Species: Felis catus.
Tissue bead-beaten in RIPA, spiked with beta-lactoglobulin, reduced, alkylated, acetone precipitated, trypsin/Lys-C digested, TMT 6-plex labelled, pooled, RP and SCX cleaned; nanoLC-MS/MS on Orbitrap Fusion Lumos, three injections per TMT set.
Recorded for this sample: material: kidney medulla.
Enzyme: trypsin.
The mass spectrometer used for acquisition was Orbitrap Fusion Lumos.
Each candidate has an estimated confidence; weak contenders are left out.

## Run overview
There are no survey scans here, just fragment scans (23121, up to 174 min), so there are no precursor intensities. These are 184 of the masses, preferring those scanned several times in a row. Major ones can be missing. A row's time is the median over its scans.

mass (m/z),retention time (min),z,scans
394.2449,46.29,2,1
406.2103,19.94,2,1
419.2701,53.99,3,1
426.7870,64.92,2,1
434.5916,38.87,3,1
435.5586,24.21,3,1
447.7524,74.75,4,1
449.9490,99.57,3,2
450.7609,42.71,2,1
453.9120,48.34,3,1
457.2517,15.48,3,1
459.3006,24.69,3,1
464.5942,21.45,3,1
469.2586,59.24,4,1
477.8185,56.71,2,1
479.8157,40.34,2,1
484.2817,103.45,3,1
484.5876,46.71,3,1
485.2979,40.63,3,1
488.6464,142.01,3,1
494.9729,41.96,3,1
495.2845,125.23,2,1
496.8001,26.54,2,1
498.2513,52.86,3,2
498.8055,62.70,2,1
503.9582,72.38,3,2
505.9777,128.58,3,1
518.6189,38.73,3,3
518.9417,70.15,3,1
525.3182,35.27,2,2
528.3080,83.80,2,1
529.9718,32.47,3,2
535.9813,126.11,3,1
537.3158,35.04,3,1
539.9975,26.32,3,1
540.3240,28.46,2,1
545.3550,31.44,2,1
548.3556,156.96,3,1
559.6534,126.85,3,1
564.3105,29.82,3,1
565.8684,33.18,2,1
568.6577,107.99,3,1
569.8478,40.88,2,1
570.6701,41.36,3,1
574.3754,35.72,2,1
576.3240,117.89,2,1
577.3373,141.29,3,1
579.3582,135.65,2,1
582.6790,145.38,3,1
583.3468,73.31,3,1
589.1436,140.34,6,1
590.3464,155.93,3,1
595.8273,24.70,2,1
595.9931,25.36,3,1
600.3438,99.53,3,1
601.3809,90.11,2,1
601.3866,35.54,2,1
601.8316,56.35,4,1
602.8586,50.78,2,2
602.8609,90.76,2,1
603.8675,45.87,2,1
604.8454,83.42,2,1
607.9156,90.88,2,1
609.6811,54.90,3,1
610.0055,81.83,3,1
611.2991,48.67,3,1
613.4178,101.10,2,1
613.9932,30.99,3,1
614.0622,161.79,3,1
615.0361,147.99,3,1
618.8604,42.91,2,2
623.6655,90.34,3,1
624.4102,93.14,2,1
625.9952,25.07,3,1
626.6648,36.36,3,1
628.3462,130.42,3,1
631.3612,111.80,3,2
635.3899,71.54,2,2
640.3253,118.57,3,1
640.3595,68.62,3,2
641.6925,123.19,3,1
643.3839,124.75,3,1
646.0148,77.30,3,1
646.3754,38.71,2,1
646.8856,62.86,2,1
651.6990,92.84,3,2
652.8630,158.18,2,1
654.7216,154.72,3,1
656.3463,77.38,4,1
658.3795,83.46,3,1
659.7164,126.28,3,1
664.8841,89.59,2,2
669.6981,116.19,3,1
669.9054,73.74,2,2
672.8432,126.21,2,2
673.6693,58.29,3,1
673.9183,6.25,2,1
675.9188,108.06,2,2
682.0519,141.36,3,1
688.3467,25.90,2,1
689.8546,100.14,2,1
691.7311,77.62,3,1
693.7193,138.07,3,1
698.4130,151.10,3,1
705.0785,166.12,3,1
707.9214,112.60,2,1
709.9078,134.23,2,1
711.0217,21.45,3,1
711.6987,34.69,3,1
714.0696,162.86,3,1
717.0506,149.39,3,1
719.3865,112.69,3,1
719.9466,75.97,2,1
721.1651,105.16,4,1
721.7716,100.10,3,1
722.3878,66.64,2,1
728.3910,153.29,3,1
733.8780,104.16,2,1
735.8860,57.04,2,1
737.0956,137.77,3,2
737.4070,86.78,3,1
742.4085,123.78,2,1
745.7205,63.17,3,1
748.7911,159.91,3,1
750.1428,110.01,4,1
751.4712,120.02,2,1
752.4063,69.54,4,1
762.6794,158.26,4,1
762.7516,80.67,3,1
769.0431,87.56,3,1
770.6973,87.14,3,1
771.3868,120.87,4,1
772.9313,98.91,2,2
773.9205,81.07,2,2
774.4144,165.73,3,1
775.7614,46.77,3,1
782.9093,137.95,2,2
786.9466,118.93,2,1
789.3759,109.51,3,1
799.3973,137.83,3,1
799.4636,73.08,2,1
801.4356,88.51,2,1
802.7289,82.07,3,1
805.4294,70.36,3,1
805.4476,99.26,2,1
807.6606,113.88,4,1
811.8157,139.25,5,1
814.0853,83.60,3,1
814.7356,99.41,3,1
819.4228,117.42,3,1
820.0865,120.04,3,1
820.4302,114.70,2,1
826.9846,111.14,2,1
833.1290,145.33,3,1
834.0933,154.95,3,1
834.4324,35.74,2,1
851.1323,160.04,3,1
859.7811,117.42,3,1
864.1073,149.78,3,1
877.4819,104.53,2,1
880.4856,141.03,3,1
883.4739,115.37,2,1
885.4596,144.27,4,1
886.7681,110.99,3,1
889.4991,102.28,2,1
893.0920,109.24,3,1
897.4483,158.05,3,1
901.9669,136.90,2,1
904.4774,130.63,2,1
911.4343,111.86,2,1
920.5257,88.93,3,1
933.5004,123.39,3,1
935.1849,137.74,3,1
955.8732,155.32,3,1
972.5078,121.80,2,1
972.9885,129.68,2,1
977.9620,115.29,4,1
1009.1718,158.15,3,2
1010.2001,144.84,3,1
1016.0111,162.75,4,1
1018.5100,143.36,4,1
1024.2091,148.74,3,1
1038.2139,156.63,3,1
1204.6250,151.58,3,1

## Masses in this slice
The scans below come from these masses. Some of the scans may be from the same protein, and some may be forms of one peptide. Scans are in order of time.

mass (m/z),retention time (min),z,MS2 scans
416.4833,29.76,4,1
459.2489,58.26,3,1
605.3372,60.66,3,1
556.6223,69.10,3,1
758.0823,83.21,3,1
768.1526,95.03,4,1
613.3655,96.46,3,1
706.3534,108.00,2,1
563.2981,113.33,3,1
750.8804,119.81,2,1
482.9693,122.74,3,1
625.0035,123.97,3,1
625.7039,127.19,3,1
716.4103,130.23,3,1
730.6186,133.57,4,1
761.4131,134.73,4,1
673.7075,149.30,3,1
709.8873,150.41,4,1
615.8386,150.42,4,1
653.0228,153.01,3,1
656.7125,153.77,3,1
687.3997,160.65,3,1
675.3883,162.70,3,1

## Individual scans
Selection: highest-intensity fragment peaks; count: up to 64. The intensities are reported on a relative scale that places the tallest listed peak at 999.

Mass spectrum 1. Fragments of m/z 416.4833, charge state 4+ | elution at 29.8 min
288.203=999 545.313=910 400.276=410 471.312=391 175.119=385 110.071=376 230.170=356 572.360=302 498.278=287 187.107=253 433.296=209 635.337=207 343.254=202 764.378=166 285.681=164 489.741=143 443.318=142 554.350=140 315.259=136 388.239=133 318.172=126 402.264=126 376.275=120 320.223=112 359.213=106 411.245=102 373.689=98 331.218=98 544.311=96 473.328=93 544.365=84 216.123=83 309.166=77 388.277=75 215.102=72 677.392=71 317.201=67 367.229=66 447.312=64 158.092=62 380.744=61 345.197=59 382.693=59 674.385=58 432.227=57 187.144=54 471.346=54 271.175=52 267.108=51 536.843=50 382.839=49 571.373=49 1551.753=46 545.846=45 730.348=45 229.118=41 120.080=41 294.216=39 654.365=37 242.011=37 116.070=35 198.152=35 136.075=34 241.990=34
Peaks accounted for:
b2	400.276
b3	471.312
y1	175.119
H immonium	110.071
whole tag	230.170
b4	572.360
y4	498.278
int(DV-28)	187.107
y5	635.337
b1	343.254
y6	764.378
y8^2	489.741
a3	443.318
b4-18	554.350
a1	315.259
y5^2	318.172
y3	411.245
y6-18^2	373.689
a4	544.365
y5-18^2	309.166
int(DV)	215.102
y1-17	158.092
y6^2	382.693
y7^2	432.227
int(EH)	267.108
int(ID)	229.118
Sequence: (tmt)-LGATIDVEHSHVR (prob. 99%)

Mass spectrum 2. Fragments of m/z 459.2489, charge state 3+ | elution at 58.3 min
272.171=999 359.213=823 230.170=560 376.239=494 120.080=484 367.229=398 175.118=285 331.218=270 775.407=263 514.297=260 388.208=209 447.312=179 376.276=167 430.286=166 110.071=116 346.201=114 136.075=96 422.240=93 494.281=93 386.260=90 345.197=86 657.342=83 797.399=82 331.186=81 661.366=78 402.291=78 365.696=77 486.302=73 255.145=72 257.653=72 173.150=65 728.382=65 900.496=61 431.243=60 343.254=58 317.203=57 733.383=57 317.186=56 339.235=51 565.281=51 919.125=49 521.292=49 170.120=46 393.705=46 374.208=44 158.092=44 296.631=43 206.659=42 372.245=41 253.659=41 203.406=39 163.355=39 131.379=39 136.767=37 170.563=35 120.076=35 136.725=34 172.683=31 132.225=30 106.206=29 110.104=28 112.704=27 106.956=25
Peaks accounted for:
y2	272.171
whole tag	230.170
F immonium	120.080
b1	367.229
y1	175.118
b4	775.407
b2	514.297
b4^2	388.208
H immonium	110.071
b3^2	331.186
b3	661.366
a2	486.302
y2-17	255.145
b2^2	257.653
a1	339.235
y1-17	158.092
Sequence: (tmt)-HFFNITDPR (prob. 99%)

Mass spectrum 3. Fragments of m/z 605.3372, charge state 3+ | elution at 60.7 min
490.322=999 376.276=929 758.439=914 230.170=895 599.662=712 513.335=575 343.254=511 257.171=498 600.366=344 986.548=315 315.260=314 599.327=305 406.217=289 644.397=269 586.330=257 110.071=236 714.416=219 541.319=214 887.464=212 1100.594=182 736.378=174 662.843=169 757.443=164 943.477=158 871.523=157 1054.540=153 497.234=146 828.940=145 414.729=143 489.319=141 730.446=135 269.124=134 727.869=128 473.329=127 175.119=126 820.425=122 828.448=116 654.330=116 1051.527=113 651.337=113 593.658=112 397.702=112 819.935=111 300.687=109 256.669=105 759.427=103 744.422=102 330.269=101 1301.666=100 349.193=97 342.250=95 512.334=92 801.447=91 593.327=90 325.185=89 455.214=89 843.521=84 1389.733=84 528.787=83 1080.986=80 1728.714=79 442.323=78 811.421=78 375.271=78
Peaks accounted for:
b2	490.322
y1	376.276
b5	758.439
whole tag	230.170
precursor-17^3	599.662
y2	513.335
b1	343.254
y2^2	257.171
y3	600.366
b7	986.548
a1	315.260
precursor-18^3	599.327
y5-17^2	406.217
b4	644.397
H immonium	110.071
y4	714.416
b8	1100.594
y11^2	736.378
y10^2	662.843
y6	943.477
b6	871.523
int(PGNLD)	497.234
y5^2	414.729
a5	730.446
int(PGN)	269.124
y11-17^2	727.869
y5	828.448
y10-17^2	654.330
y3^2	300.687
b10	1301.666
y4-17^2	349.193
y7^2	528.787
y5-17	811.421
Sequence: (tmt)-IFPGNLDNNSHK(tmt) (prob. 99%)

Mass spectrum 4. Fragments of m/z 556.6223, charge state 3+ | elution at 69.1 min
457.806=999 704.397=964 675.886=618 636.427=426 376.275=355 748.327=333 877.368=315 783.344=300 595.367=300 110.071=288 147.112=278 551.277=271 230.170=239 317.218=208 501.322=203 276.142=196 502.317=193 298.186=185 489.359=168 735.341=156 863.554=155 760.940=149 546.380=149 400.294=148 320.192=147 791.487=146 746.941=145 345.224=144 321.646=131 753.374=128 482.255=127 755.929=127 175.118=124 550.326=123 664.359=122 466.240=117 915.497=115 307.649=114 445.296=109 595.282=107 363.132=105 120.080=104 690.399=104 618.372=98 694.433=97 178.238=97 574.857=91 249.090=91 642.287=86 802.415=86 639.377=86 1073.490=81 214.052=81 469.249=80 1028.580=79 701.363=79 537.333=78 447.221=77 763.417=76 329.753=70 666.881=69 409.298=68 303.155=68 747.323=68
Peaks accounted for:
b4	748.327
b5	877.368
y5	595.367
H immonium	110.071
whole tag	230.170
y5^2	298.186
y7	791.487
y3	345.224
y1	175.118
y6	694.433
b7	1073.490
b2	447.221
Sequence: (tmt)-C(cam)GWDEPVHIAVR (prob. 99%)

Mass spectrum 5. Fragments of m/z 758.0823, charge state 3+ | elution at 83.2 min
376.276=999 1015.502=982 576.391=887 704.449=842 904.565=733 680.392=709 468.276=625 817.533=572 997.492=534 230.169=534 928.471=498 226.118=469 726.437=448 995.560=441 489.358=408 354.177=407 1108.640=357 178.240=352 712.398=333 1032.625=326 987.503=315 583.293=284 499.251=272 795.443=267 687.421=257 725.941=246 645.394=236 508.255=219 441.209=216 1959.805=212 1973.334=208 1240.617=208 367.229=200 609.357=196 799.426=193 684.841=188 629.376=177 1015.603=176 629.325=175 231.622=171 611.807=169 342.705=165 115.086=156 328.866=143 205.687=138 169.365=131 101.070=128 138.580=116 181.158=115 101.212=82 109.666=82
Peaks accounted for:
y1	376.276
b7	1015.502
y3	576.391
y4	704.449
y6	904.565
b2	468.276
y5	817.533
b7-18	997.492
whole tag	230.169
b6	928.471
int(PQ)	226.118
y2	489.358
int(PQQ)	354.177
b4	712.398
y7	1032.625
a7	987.503
b7-18^2	499.251
y4-17	687.421
b7^2	508.255
int(SPQQ)	441.209
b9	1240.617
b1	367.229
b5	799.426
b10^2	684.841
y9^2	629.376
y7-17	1015.603
b9-18^2	611.807
Q immonium	101.070
Sequence: (tmt)-HTPFSESPQQSLQSLK(tmt) (prob. 99%)

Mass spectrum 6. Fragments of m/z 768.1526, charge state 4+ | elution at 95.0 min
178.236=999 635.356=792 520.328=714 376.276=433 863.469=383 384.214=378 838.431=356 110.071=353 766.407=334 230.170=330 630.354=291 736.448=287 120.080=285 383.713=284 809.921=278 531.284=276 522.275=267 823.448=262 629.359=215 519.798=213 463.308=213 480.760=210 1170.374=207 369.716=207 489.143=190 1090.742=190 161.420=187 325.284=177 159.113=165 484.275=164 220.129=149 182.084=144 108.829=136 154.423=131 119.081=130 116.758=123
Peaks accounted for:
y4	635.356
y3	520.328
y1	376.276
y6	863.469
b14^2	838.431
H immonium	110.071
b12^2	766.407
whole tag	230.170
b9^2	630.354
F immonium	120.080
b13^2	809.921
b7^2	531.284
b7-18^2	522.275
b5	823.448
y2	463.308
b6^2	480.760
Sequence: (tmt)-LHDEVHTVVASNSGPTFSVEVDGSK(tmt) (prob. 99%)

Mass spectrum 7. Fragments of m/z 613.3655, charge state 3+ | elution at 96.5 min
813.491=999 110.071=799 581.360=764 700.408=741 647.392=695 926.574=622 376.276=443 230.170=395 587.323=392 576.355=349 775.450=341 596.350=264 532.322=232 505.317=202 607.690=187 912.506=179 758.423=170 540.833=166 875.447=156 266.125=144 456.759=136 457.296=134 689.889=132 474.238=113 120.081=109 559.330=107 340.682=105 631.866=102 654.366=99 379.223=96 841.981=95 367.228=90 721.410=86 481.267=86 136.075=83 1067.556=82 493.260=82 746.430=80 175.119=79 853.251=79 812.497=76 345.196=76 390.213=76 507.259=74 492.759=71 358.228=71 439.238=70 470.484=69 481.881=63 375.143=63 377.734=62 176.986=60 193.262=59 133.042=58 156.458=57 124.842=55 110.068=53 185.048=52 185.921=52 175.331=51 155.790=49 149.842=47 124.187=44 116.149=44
Peaks accounted for:
b5	813.491
H immonium	110.071
b4	700.408
y4	647.392
b6	926.574
y1	376.276
whole tag	230.170
b3	587.323
y3	576.355
y5	775.450
b8^2	596.350
b7^2	532.322
y2	505.317
precursor-17^3	607.690
y6	912.506
y5-17	758.423
int(HQ)	266.125
y6^2	456.759
b2	474.238
a3	559.330
b9^2	631.866
y5-18^2	379.223
b1	345.196
Sequence: (tmt)-DEILLLHQAAEK(tmt) (prob. 99%)

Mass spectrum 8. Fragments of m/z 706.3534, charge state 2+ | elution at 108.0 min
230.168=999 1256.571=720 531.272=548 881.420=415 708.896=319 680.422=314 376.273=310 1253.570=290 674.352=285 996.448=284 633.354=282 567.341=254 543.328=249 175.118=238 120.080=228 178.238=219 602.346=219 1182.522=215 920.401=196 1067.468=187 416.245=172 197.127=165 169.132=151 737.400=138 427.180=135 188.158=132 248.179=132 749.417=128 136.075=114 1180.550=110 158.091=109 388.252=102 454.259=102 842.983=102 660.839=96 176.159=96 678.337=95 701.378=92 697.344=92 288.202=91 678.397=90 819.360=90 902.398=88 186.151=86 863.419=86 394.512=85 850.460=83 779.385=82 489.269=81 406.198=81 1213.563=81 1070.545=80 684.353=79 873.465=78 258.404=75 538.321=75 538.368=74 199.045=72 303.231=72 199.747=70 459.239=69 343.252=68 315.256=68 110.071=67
Peaks accounted for:
whole tag	230.168
b2	531.272
y7	881.420
y8	996.448
y1	175.118
F immonium	120.080
b5	920.401
b6	1067.468
b1	416.245
b7	1180.550
y1-17	158.091
a1	388.252
precursor-18^2	697.344
b4	819.360
b5-18	902.398
y7-18	863.419
Sequence: (tmt)-WDQC(cam)TFLGR (prob. 99%)

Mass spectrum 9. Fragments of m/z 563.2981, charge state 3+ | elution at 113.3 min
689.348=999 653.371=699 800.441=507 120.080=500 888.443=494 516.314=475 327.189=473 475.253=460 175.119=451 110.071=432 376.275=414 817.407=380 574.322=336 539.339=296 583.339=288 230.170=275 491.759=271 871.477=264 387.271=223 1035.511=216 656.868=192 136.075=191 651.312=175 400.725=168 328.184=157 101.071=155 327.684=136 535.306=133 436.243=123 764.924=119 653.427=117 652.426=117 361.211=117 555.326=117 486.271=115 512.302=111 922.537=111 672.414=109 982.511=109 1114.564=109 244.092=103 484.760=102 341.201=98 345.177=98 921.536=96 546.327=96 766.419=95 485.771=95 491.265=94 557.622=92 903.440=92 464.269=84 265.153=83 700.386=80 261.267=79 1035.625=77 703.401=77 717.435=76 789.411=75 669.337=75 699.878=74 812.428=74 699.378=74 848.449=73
Peaks accounted for:
b4	689.348
y5	653.371
y6	800.441
F immonium	120.080
b6	888.443
y4	516.314
y5^2	327.189
b2	475.253
y1	175.119
H immonium	110.071
b5	817.407
b3	574.322
whole tag	230.170
y8-17^2	491.759
y7	871.477
y3	387.271
b7	1035.511
b9^2	651.312
y6^2	400.725
Q immonium	101.071
y7^2	436.243
b1	361.211
y8-17	982.511
y9	1114.564
int(DQ)	244.092
a3	546.327
y8-18^2	491.265
precursor-17^3	557.622
a5	789.411
Sequence: (tmt)-MNVDQAFHELVR (prob. 99%)

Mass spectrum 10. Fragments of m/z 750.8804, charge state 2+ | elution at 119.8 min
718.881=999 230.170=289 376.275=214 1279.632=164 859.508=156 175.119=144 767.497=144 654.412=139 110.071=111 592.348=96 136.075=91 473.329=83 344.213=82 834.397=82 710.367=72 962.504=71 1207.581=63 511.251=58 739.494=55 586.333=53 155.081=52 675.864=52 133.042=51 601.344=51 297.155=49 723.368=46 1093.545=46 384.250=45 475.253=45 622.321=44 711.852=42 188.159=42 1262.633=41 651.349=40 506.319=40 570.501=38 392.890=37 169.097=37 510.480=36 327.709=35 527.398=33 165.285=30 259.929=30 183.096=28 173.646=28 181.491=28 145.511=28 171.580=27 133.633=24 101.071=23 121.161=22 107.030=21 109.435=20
Peaks accounted for:
precursor-64^2	718.881
whole tag	230.170
y1	175.119
b1	344.213
b5-64	834.397
y8-64	962.504
y5-17	586.333
y9-64	1093.545
b2	475.253
b3	622.321
Sequence: (tmt)-NMFEM(ox)PFLAR (prob. 90%)

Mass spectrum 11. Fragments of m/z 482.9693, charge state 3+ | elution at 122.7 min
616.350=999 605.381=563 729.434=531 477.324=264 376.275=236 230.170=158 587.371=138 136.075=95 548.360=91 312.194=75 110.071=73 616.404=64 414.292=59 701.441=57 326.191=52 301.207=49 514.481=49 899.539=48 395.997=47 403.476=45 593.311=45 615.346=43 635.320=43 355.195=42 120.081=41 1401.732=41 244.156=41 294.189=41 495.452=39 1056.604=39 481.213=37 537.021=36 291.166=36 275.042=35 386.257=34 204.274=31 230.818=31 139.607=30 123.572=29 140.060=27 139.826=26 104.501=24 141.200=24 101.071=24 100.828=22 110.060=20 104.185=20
Peaks accounted for:
b4	616.350
y4	605.381
b5	729.434
y2	477.324
y1	376.275
whole tag	230.170
y4-18	587.371
y3	548.360
b2	414.292
y5-17	701.441
b1	301.207
b7	899.539
y4-18^2	294.189
Sequence: (tmt)-ALSDLIGATK(tmt) (prob. 99%)

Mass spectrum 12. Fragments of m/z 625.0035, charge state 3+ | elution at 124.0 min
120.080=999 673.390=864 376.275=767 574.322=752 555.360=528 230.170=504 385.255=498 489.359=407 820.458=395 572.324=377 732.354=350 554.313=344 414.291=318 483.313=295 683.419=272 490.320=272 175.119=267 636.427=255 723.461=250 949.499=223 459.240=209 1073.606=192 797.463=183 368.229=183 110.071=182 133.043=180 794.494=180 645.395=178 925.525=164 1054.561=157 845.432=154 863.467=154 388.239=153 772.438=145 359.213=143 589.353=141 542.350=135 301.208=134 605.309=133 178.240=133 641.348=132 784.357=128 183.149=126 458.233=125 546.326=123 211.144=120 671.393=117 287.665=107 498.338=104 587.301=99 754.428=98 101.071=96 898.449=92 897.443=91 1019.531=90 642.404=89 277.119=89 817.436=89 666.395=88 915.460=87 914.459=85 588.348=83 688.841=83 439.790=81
Peaks accounted for:
F immonium	120.080
y1	376.275
whole tag	230.170
y2	489.359
b4	572.324
b5	732.354
b4-18	554.313
y3	636.427
y4	723.461
b3	459.240
C(cam) immonium	133.043
y5	794.494
b6	845.432
b7-18 M+1	915.460
b7-18	914.459
Sequence: (tmt)-GGDLC(cam)LSM(ox)ASFLK(tmt) (prob. 99%)

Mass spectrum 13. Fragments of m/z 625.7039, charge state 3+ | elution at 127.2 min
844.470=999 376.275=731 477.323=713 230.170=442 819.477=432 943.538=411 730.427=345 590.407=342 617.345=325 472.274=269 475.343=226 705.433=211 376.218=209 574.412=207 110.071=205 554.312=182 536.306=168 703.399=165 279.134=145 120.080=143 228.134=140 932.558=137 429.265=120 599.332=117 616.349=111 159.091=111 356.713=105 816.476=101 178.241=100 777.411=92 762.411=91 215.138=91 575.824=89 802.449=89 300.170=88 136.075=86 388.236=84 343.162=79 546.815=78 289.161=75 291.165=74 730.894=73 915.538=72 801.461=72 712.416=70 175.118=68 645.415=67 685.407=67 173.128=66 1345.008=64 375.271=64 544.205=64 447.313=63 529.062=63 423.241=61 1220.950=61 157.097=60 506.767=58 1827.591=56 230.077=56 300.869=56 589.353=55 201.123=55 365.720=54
Peaks accounted for:
b6	844.470
y1	376.275
y2	477.323
whole tag	230.170
y5	819.477
b7	943.538
b5	730.427
y3	590.407
b4	617.345
y4	705.433
int(LN)	228.134
y6	932.558
b2	429.265
b4-18	599.332
a6	816.476
int(LT)	215.138
y5-17	802.449
int(LND)	343.162
y6-17	915.538
y5-18	801.461
b5-18	712.416
int(SL-28)	173.128
int(ND)	230.077
a4	589.353
int(SL)	201.123
Sequence: (tmt)-AQTSLNVLNDLTK(tmt) (prob. 99%)

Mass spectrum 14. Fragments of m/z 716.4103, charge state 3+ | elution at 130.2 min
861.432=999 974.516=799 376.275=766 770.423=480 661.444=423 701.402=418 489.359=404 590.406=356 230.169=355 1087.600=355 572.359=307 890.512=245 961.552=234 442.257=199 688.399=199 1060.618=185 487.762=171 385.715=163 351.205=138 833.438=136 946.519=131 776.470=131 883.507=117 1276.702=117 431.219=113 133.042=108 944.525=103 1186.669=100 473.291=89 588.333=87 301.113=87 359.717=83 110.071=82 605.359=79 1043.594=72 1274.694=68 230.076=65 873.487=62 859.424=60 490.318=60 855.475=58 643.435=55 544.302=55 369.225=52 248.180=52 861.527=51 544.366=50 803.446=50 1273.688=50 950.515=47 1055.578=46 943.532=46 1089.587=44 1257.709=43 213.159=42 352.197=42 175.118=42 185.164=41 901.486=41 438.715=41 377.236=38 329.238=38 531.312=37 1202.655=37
Peaks accounted for:
b6	861.432
b7	974.516
y1	376.275
y4	661.444
b5	701.402
y2	489.359
y3	590.406
whole tag	230.169
b8	1087.600
b4	572.359
y6	890.512
y7	961.552
y8	1060.618
a6	833.438
a7	946.519
y5	776.470
C(cam) immonium	133.042
y7-17	944.525
b9	1186.669
b3	473.291
int(AND)	301.113
y8-17	1043.594
int(ND)	230.076
y6-17	873.487
y4-18	643.435
a4	544.366
y7-18	943.532
b10	1257.709
int(IV)	213.159
int(IV-28)	185.164
y15-17^2	901.486
b1	329.238
Sequence: (tmt)-VSGVEC(cam)IIVANDATIK(tmt) (prob. 99%)

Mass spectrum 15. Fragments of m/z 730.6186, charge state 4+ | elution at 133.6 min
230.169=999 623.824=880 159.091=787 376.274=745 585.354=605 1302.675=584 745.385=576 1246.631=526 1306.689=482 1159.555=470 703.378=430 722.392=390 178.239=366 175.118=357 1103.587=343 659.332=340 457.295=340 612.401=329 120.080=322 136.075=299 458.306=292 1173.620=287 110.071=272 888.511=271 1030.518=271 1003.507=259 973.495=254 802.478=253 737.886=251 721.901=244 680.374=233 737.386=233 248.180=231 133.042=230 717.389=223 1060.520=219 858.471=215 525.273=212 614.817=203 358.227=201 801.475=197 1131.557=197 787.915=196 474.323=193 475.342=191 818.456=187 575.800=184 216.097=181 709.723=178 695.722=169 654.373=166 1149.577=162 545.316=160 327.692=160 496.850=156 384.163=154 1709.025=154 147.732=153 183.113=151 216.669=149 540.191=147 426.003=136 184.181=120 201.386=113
Peaks accounted for:
whole tag	230.169
y8^2	623.824
W immonium	159.091
y1	376.274
b3	585.354
b4	745.385
y8	1246.631
b8	1159.555
b2	457.295
y3	612.401
F immonium	120.080
H immonium	110.071
y5	888.511
b7	1030.518
b6	973.495
y10^2 M+1	737.886
y9^2	680.374
y10^2	737.386
C(cam) immonium	133.042
a4	717.389
b5	858.471
y8-18^2	614.817
a8	1131.557
y11^2	787.915
y2	475.342
int(TN)	216.097
y7	1149.577
Sequence: (tmt)-NIQC(cam)IDGEWTNLPTC(cam)FEHVK(tmt) (prob. 99%)

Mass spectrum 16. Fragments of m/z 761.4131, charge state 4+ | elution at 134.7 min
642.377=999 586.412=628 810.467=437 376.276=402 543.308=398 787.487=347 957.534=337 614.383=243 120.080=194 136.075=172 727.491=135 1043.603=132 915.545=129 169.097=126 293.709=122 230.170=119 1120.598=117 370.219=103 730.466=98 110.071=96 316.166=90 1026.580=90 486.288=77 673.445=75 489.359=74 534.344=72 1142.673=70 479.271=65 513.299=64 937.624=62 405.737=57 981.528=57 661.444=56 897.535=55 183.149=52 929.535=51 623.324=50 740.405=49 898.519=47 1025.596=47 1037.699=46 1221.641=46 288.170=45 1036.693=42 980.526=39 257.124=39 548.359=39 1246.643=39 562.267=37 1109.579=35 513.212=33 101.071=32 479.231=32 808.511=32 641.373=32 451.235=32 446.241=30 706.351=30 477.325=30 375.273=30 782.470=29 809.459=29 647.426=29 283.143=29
Peaks accounted for:
b6	642.377
y3	586.412
b8	810.467
y1	376.276
b5	543.308
y6	787.487
b9	957.534
a6	614.383
F immonium	120.080
Y immonium	136.075
y8	1043.603
y7	915.545
int(PA)	169.097
y3^2	293.709
whole tag	230.170
b10	1120.598
y5	730.466
int(PAF)	316.166
y8-17	1026.580
b4	486.288
y4	673.445
y2	489.359
y9	1142.673
y8-18^2	513.299
y7-18	897.535
a9	929.535
y7-17	898.519
y8-18	1025.596
b11	1221.641
int(QQ)	257.124
Q immonium	101.071
int(PAFY)	479.231
a8	782.470
Sequence: (tmt)-AGGAGVPAFYTSTGYGTLVQQGGSPIK(tmt) (prob. 99%)

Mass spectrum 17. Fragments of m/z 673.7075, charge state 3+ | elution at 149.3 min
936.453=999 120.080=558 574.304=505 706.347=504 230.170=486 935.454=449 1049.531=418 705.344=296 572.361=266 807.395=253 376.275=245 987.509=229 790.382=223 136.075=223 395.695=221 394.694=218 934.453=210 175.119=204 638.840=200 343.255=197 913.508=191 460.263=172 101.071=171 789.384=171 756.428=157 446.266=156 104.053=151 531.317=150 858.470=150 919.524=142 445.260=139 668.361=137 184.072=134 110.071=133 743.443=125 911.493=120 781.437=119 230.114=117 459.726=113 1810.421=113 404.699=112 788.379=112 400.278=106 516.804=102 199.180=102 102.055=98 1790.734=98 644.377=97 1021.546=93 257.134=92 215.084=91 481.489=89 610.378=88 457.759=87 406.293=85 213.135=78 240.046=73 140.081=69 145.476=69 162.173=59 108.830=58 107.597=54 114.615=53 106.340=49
Peaks accounted for:
F immonium	120.080
whole tag	230.170
y8	987.509
y1	175.119
b9^2	638.840
b6^2	460.263
y7	858.470
b6	919.524
y6	743.443
b7^2	516.804
E immonium	102.055
y5	644.377
Sequence: (tmt)-RGEVTFLEDVLNEIR (prob. 90%)

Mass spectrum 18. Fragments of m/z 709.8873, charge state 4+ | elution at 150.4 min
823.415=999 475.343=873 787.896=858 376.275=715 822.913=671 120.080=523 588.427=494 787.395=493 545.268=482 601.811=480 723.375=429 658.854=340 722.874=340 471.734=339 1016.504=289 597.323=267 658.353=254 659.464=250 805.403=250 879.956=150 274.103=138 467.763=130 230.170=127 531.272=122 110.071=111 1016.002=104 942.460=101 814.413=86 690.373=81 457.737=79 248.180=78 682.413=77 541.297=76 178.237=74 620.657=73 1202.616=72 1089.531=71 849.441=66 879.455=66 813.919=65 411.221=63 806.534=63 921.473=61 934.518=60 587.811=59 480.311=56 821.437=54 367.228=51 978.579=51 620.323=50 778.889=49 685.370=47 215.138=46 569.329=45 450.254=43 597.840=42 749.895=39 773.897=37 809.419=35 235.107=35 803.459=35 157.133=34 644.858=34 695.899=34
Peaks accounted for:
b12^2 M+1	823.415
y2	475.343
b11^2 M+1	787.896
y1	376.275
b12^2	822.913
F immonium	120.080
y3	588.427
b11^2	787.395
b7^2	545.268
b8^2	601.811
b10^2 M+1	723.375
b9^2 M+1	658.854
b10^2	722.874
b6^2	471.734
b9^2	658.353
y4	659.464
b5	805.403
int(TGD)	274.103
whole tag	230.170
H immonium	110.071
b16^2	1016.002
b6	942.460
b8	1202.616
b7	1089.531
b13^2	879.455
y5	806.534
b14-17^2	921.473
y7	978.579
b3	620.323
b11-17^2	778.889
int(IT)	215.138
Sequence: (tmt)-EFNGQHFILEEAITGDFALVK(tmt) (prob. 99%)

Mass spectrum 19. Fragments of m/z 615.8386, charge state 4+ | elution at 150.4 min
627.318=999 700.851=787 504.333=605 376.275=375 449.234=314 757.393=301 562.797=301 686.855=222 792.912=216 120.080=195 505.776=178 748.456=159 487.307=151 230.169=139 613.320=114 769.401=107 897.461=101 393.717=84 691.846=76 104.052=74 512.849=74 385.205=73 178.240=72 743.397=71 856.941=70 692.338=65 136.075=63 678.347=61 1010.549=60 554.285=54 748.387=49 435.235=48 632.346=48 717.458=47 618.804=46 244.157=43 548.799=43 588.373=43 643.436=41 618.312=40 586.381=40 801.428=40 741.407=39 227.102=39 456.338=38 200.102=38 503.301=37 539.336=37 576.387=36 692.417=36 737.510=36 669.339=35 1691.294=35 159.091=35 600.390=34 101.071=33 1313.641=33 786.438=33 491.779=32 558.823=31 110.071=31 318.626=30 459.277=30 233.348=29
Peaks accounted for:
b9^2	627.318
b10^2	700.851
y2	504.333
y1	376.275
b6^2	449.234
b11^2	757.393
b8^2	562.797
b12^2	792.912
F immonium	120.080
b7^2	505.776
y4	748.456
y2-17	487.307
whole tag	230.169
b5	769.401
b6	897.461
b10-18^2	691.846
M immonium	104.052
b5^2	385.205
b13^2	856.941
b10-17^2	692.338
b7	1010.549
b8-17^2	554.285
b11-18^2	748.387
b4	632.346
b9-17^2	618.804
y2-17^2	244.157
b9-18^2	618.312
a5	741.407
int(AQ)	200.102
y3-17	600.390
Q immonium	101.071
H immonium	110.071
Sequence: (tmt)-DLSSHQLNEFLAQMLQK(tmt) (prob. 99%)

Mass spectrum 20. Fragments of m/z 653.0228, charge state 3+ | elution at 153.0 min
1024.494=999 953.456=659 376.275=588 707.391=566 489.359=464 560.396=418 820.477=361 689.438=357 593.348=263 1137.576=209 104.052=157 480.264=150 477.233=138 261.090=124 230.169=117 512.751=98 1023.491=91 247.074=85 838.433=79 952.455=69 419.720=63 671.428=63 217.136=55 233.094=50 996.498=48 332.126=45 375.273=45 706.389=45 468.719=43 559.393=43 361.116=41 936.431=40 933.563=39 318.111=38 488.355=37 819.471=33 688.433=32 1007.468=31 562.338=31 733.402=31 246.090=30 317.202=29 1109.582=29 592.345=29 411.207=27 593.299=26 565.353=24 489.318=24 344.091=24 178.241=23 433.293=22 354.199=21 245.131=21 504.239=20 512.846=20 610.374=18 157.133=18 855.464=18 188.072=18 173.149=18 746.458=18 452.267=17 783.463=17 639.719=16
Peaks accounted for:
b7	1024.494
b6	953.456
y1	376.275
b4	707.391
y2	489.359
y3	560.396
y5	820.477
y4	689.438
b3	593.348
b8	1137.576
M immonium	104.052
b2	480.264
int(ME)	261.090
whole tag	230.169
int(MD)	247.074
b5	838.433
y4-18	671.428
int(IM-28)	217.136
int(ME-28)	233.094
a7	996.498
int(MEA)	332.126
int(NMD)	361.116
b6-17	936.431
y6	933.563
int(MDA)	318.111
b7-17	1007.468
int(NM)	246.090
b1	317.202
a8	1109.582
a3	565.353
int(IM)	245.131
a2	452.267
Sequence: (tmt)-SYLNMDAIMEAIK(tmt) (prob. 99%)

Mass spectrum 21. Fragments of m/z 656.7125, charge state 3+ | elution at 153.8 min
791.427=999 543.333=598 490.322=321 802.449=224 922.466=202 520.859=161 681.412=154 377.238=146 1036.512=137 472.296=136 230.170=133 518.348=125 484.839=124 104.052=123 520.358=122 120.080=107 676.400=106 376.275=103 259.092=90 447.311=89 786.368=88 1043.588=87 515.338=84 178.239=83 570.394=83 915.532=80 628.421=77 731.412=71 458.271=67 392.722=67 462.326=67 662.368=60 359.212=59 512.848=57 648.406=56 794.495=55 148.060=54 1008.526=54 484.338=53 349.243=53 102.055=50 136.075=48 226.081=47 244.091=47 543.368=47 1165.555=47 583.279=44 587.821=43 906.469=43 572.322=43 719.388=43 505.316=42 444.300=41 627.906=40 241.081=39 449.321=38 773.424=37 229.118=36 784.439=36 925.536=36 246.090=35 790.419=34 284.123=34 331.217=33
Peaks accounted for:
b6	802.449
y4	681.412
whole tag	230.170
y3	518.348
M immonium	104.052
y1	376.275
y2	447.311
b8	1043.588
b3	515.338
b7	915.532
b5	731.412
y5	794.495
E immonium	102.055
Y immonium	136.075
b2	444.300
b6-18	784.439
y6	925.536
b1	331.217
Sequence: (tmt)-TLAESALQMLYAAK(tmt) (prob. 99%)
Looks chimeric with: (tmt)-FIWDMNEE, 2+, precursor 656.81. Ions: y1 148.060, b2 490.322, b3 676.400, b4 791.427, b5 922.466, b6 1036.512, b7 1165.555

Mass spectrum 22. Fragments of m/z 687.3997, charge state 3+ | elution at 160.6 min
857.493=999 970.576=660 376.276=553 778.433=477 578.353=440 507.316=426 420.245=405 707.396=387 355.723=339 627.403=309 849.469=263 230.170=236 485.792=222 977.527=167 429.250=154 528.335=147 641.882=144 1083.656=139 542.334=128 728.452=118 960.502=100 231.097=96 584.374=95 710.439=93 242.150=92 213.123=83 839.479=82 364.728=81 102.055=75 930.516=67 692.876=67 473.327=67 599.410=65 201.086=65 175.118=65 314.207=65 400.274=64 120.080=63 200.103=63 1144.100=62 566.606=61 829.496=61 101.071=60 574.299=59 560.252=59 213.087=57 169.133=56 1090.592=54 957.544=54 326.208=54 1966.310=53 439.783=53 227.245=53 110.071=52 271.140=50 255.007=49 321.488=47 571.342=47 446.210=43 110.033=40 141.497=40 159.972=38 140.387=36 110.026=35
Peaks accounted for:
b7	857.493
b8	970.576
y1	376.276
y5	778.433
y3	578.353
y2	507.316
y4	707.396
b5	627.403
y6	849.469
whole tag	230.170
y7	977.527
b4	528.335
b9	1083.656
b6	728.452
y7-17	960.502
int(TE)	231.097
b6-18	710.439
int(IQ)	242.150
b7-18	839.479
E immonium	102.055
a5	599.410
int(AE)	201.086
b2	400.274
int(QA)	200.103
a7	829.496
Q immonium	101.071
int(TE-18)	213.087
int(QAA)	271.140
Sequence: (tmt)-VAGAVTELIQAAEAMK(tmt) (prob. 99%)

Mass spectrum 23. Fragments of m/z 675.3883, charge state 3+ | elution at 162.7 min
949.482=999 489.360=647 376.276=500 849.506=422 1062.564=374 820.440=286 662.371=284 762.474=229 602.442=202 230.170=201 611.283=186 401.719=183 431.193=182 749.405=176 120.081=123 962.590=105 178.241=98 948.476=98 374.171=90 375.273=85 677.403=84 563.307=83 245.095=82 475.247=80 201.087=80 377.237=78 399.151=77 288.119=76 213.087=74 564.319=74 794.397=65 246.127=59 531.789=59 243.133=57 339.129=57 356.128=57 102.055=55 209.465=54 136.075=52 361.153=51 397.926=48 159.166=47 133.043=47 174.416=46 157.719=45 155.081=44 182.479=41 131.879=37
Peaks accounted for:
b7	949.482
y2	489.360
y1	376.276
y5	849.506
b8	1062.564
b6	820.440
b4	662.371
y4	762.474
y3	602.442
whole tag	230.170
b5	749.405
F immonium	120.081
y6	962.590
b3	563.307
int(AE)	201.087
b1	377.237
int(SAE)	288.119
int(EL)	243.133
E immonium	102.055
int(LSC(cam))	361.153
C(cam) immonium	133.043
Sequence: (tmt)-FDAVSAELLSC(cam)ILK(tmt) (prob. 99%)

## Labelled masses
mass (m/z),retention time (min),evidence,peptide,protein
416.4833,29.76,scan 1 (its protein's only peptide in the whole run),(tmt)-LGATIDVEHSHVR,RRAGA (rests on one peptide)
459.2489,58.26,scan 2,(tmt)-HFFNITDPR,WBP1L
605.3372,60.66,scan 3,(tmt)-IFPGNLDNNSHK(tmt),MFGE8
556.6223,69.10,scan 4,(tmt)-C(cam)GWDEPVHIAVR,Acyl-CoA thioesterase 2 (A0ABI8A1C5)
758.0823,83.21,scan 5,(tmt)-HTPFSESPQQSLQSLK(tmt),UTRN
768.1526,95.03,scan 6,(tmt)-LHDEVHTVVASNSGPTFSVEVDGSK(tmt),PCCA
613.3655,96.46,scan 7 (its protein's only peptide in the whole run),(tmt)-DEILLLHQAAEK(tmt),SLMAP (rests on one peptide)
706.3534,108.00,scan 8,(tmt)-WDQC(cam)TFLGR,WBP1L
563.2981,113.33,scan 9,(tmt)-MNVDQAFHELVR,RRAS2
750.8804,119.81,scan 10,(tmt)-NMFEM(ox)PFLAR,MFGE8
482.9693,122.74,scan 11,(tmt)-ALSDLIGATK(tmt),TLN2
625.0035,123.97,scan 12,(tmt)-GGDLC(cam)LSM(ox)ASFLK(tmt),Acyl-CoA thioesterase 2 (A0ABI8A1C5)
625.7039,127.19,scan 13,(tmt)-AQTSLNVLNDLTK(tmt),UTRN
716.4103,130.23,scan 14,(tmt)-VSGVEC(cam)IIVANDATIK(tmt),MCCC2
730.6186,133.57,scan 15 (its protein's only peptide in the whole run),(tmt)-NIQC(cam)IDGEWTNLPTC(cam)FEHVK(tmt),CFHR5 (rests on one peptide)
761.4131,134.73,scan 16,(tmt)-AGGAGVPAFYTSTGYGTLVQQGGSPIK(tmt),OXCT1
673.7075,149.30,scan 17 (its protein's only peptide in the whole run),(tmt)-RGEVTFLEDVLNEIR,RARS2 (rests on one peptide)
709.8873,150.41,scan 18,(tmt)-EFNGQHFILEEAITGDFALVK(tmt),OXCT1
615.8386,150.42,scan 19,(tmt)-DLSSHQLNEFLAQMLQK(tmt),LTA4H
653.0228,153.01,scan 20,(tmt)-SYLNMDAIMEAIK(tmt),PCCA
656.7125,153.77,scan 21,(tmt)-TLAESALQMLYAAK(tmt),TLN2
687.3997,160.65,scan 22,(tmt)-VAGAVTELIQAAEAMK(tmt),TLN2
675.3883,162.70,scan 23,(tmt)-FDAVSAELLSC(cam)ILK(tmt),UTRN

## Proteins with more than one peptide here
- Scans 2 and 8: 2 peptides of Sidoreflexin (WBP1L, A0ABI7XDH8). These scans cover residues 30-38 and 41-49 of its 366 residues.
- Scans 3 and 10: 2 peptides of Milk fat globule EGF and factor V/VIII domain containing (MFGE8, A0ABI7YUF9). These scans cover residues 378-389 and 391-400 of its 422 residues.
- Scans 4 and 12: 2 peptides of Acyl-CoA thioesterase 2 (LOC101092274, A0ABI8A1C5). These scans cover residues 51-62 and 272-284 of its 457 residues.
- Scans 5, 13 and 23: 3 peptides of Utrophin (UTRN, A0ABI7X2K6). These scans cover residues 695-708, 826-841 and 933-945 of its 3436 residues.
- Scans 6 and 20: 2 peptides of Propionyl-CoA carboxylase alpha chain, mitochondrial (PCCA, A0ABI7WMA6). These scans cover residues 124-136 and 571-595 of its 734 residues.
- Scans 11, 21 and 22: 3 peptides of Talin 2 (TLN2, A0ABI7ZL41). These scans cover residues 1769-1782, 2091-2100 and 2277-2292 of its 2557 residues.
- Scans 16 and 18: 2 peptides of Succinyl-CoA:3-ketoacid-coenzyme A transferase (OXCT1, A0ABI7Z1F6). These scans cover residues 147-173 and 191-211 of its 562 residues.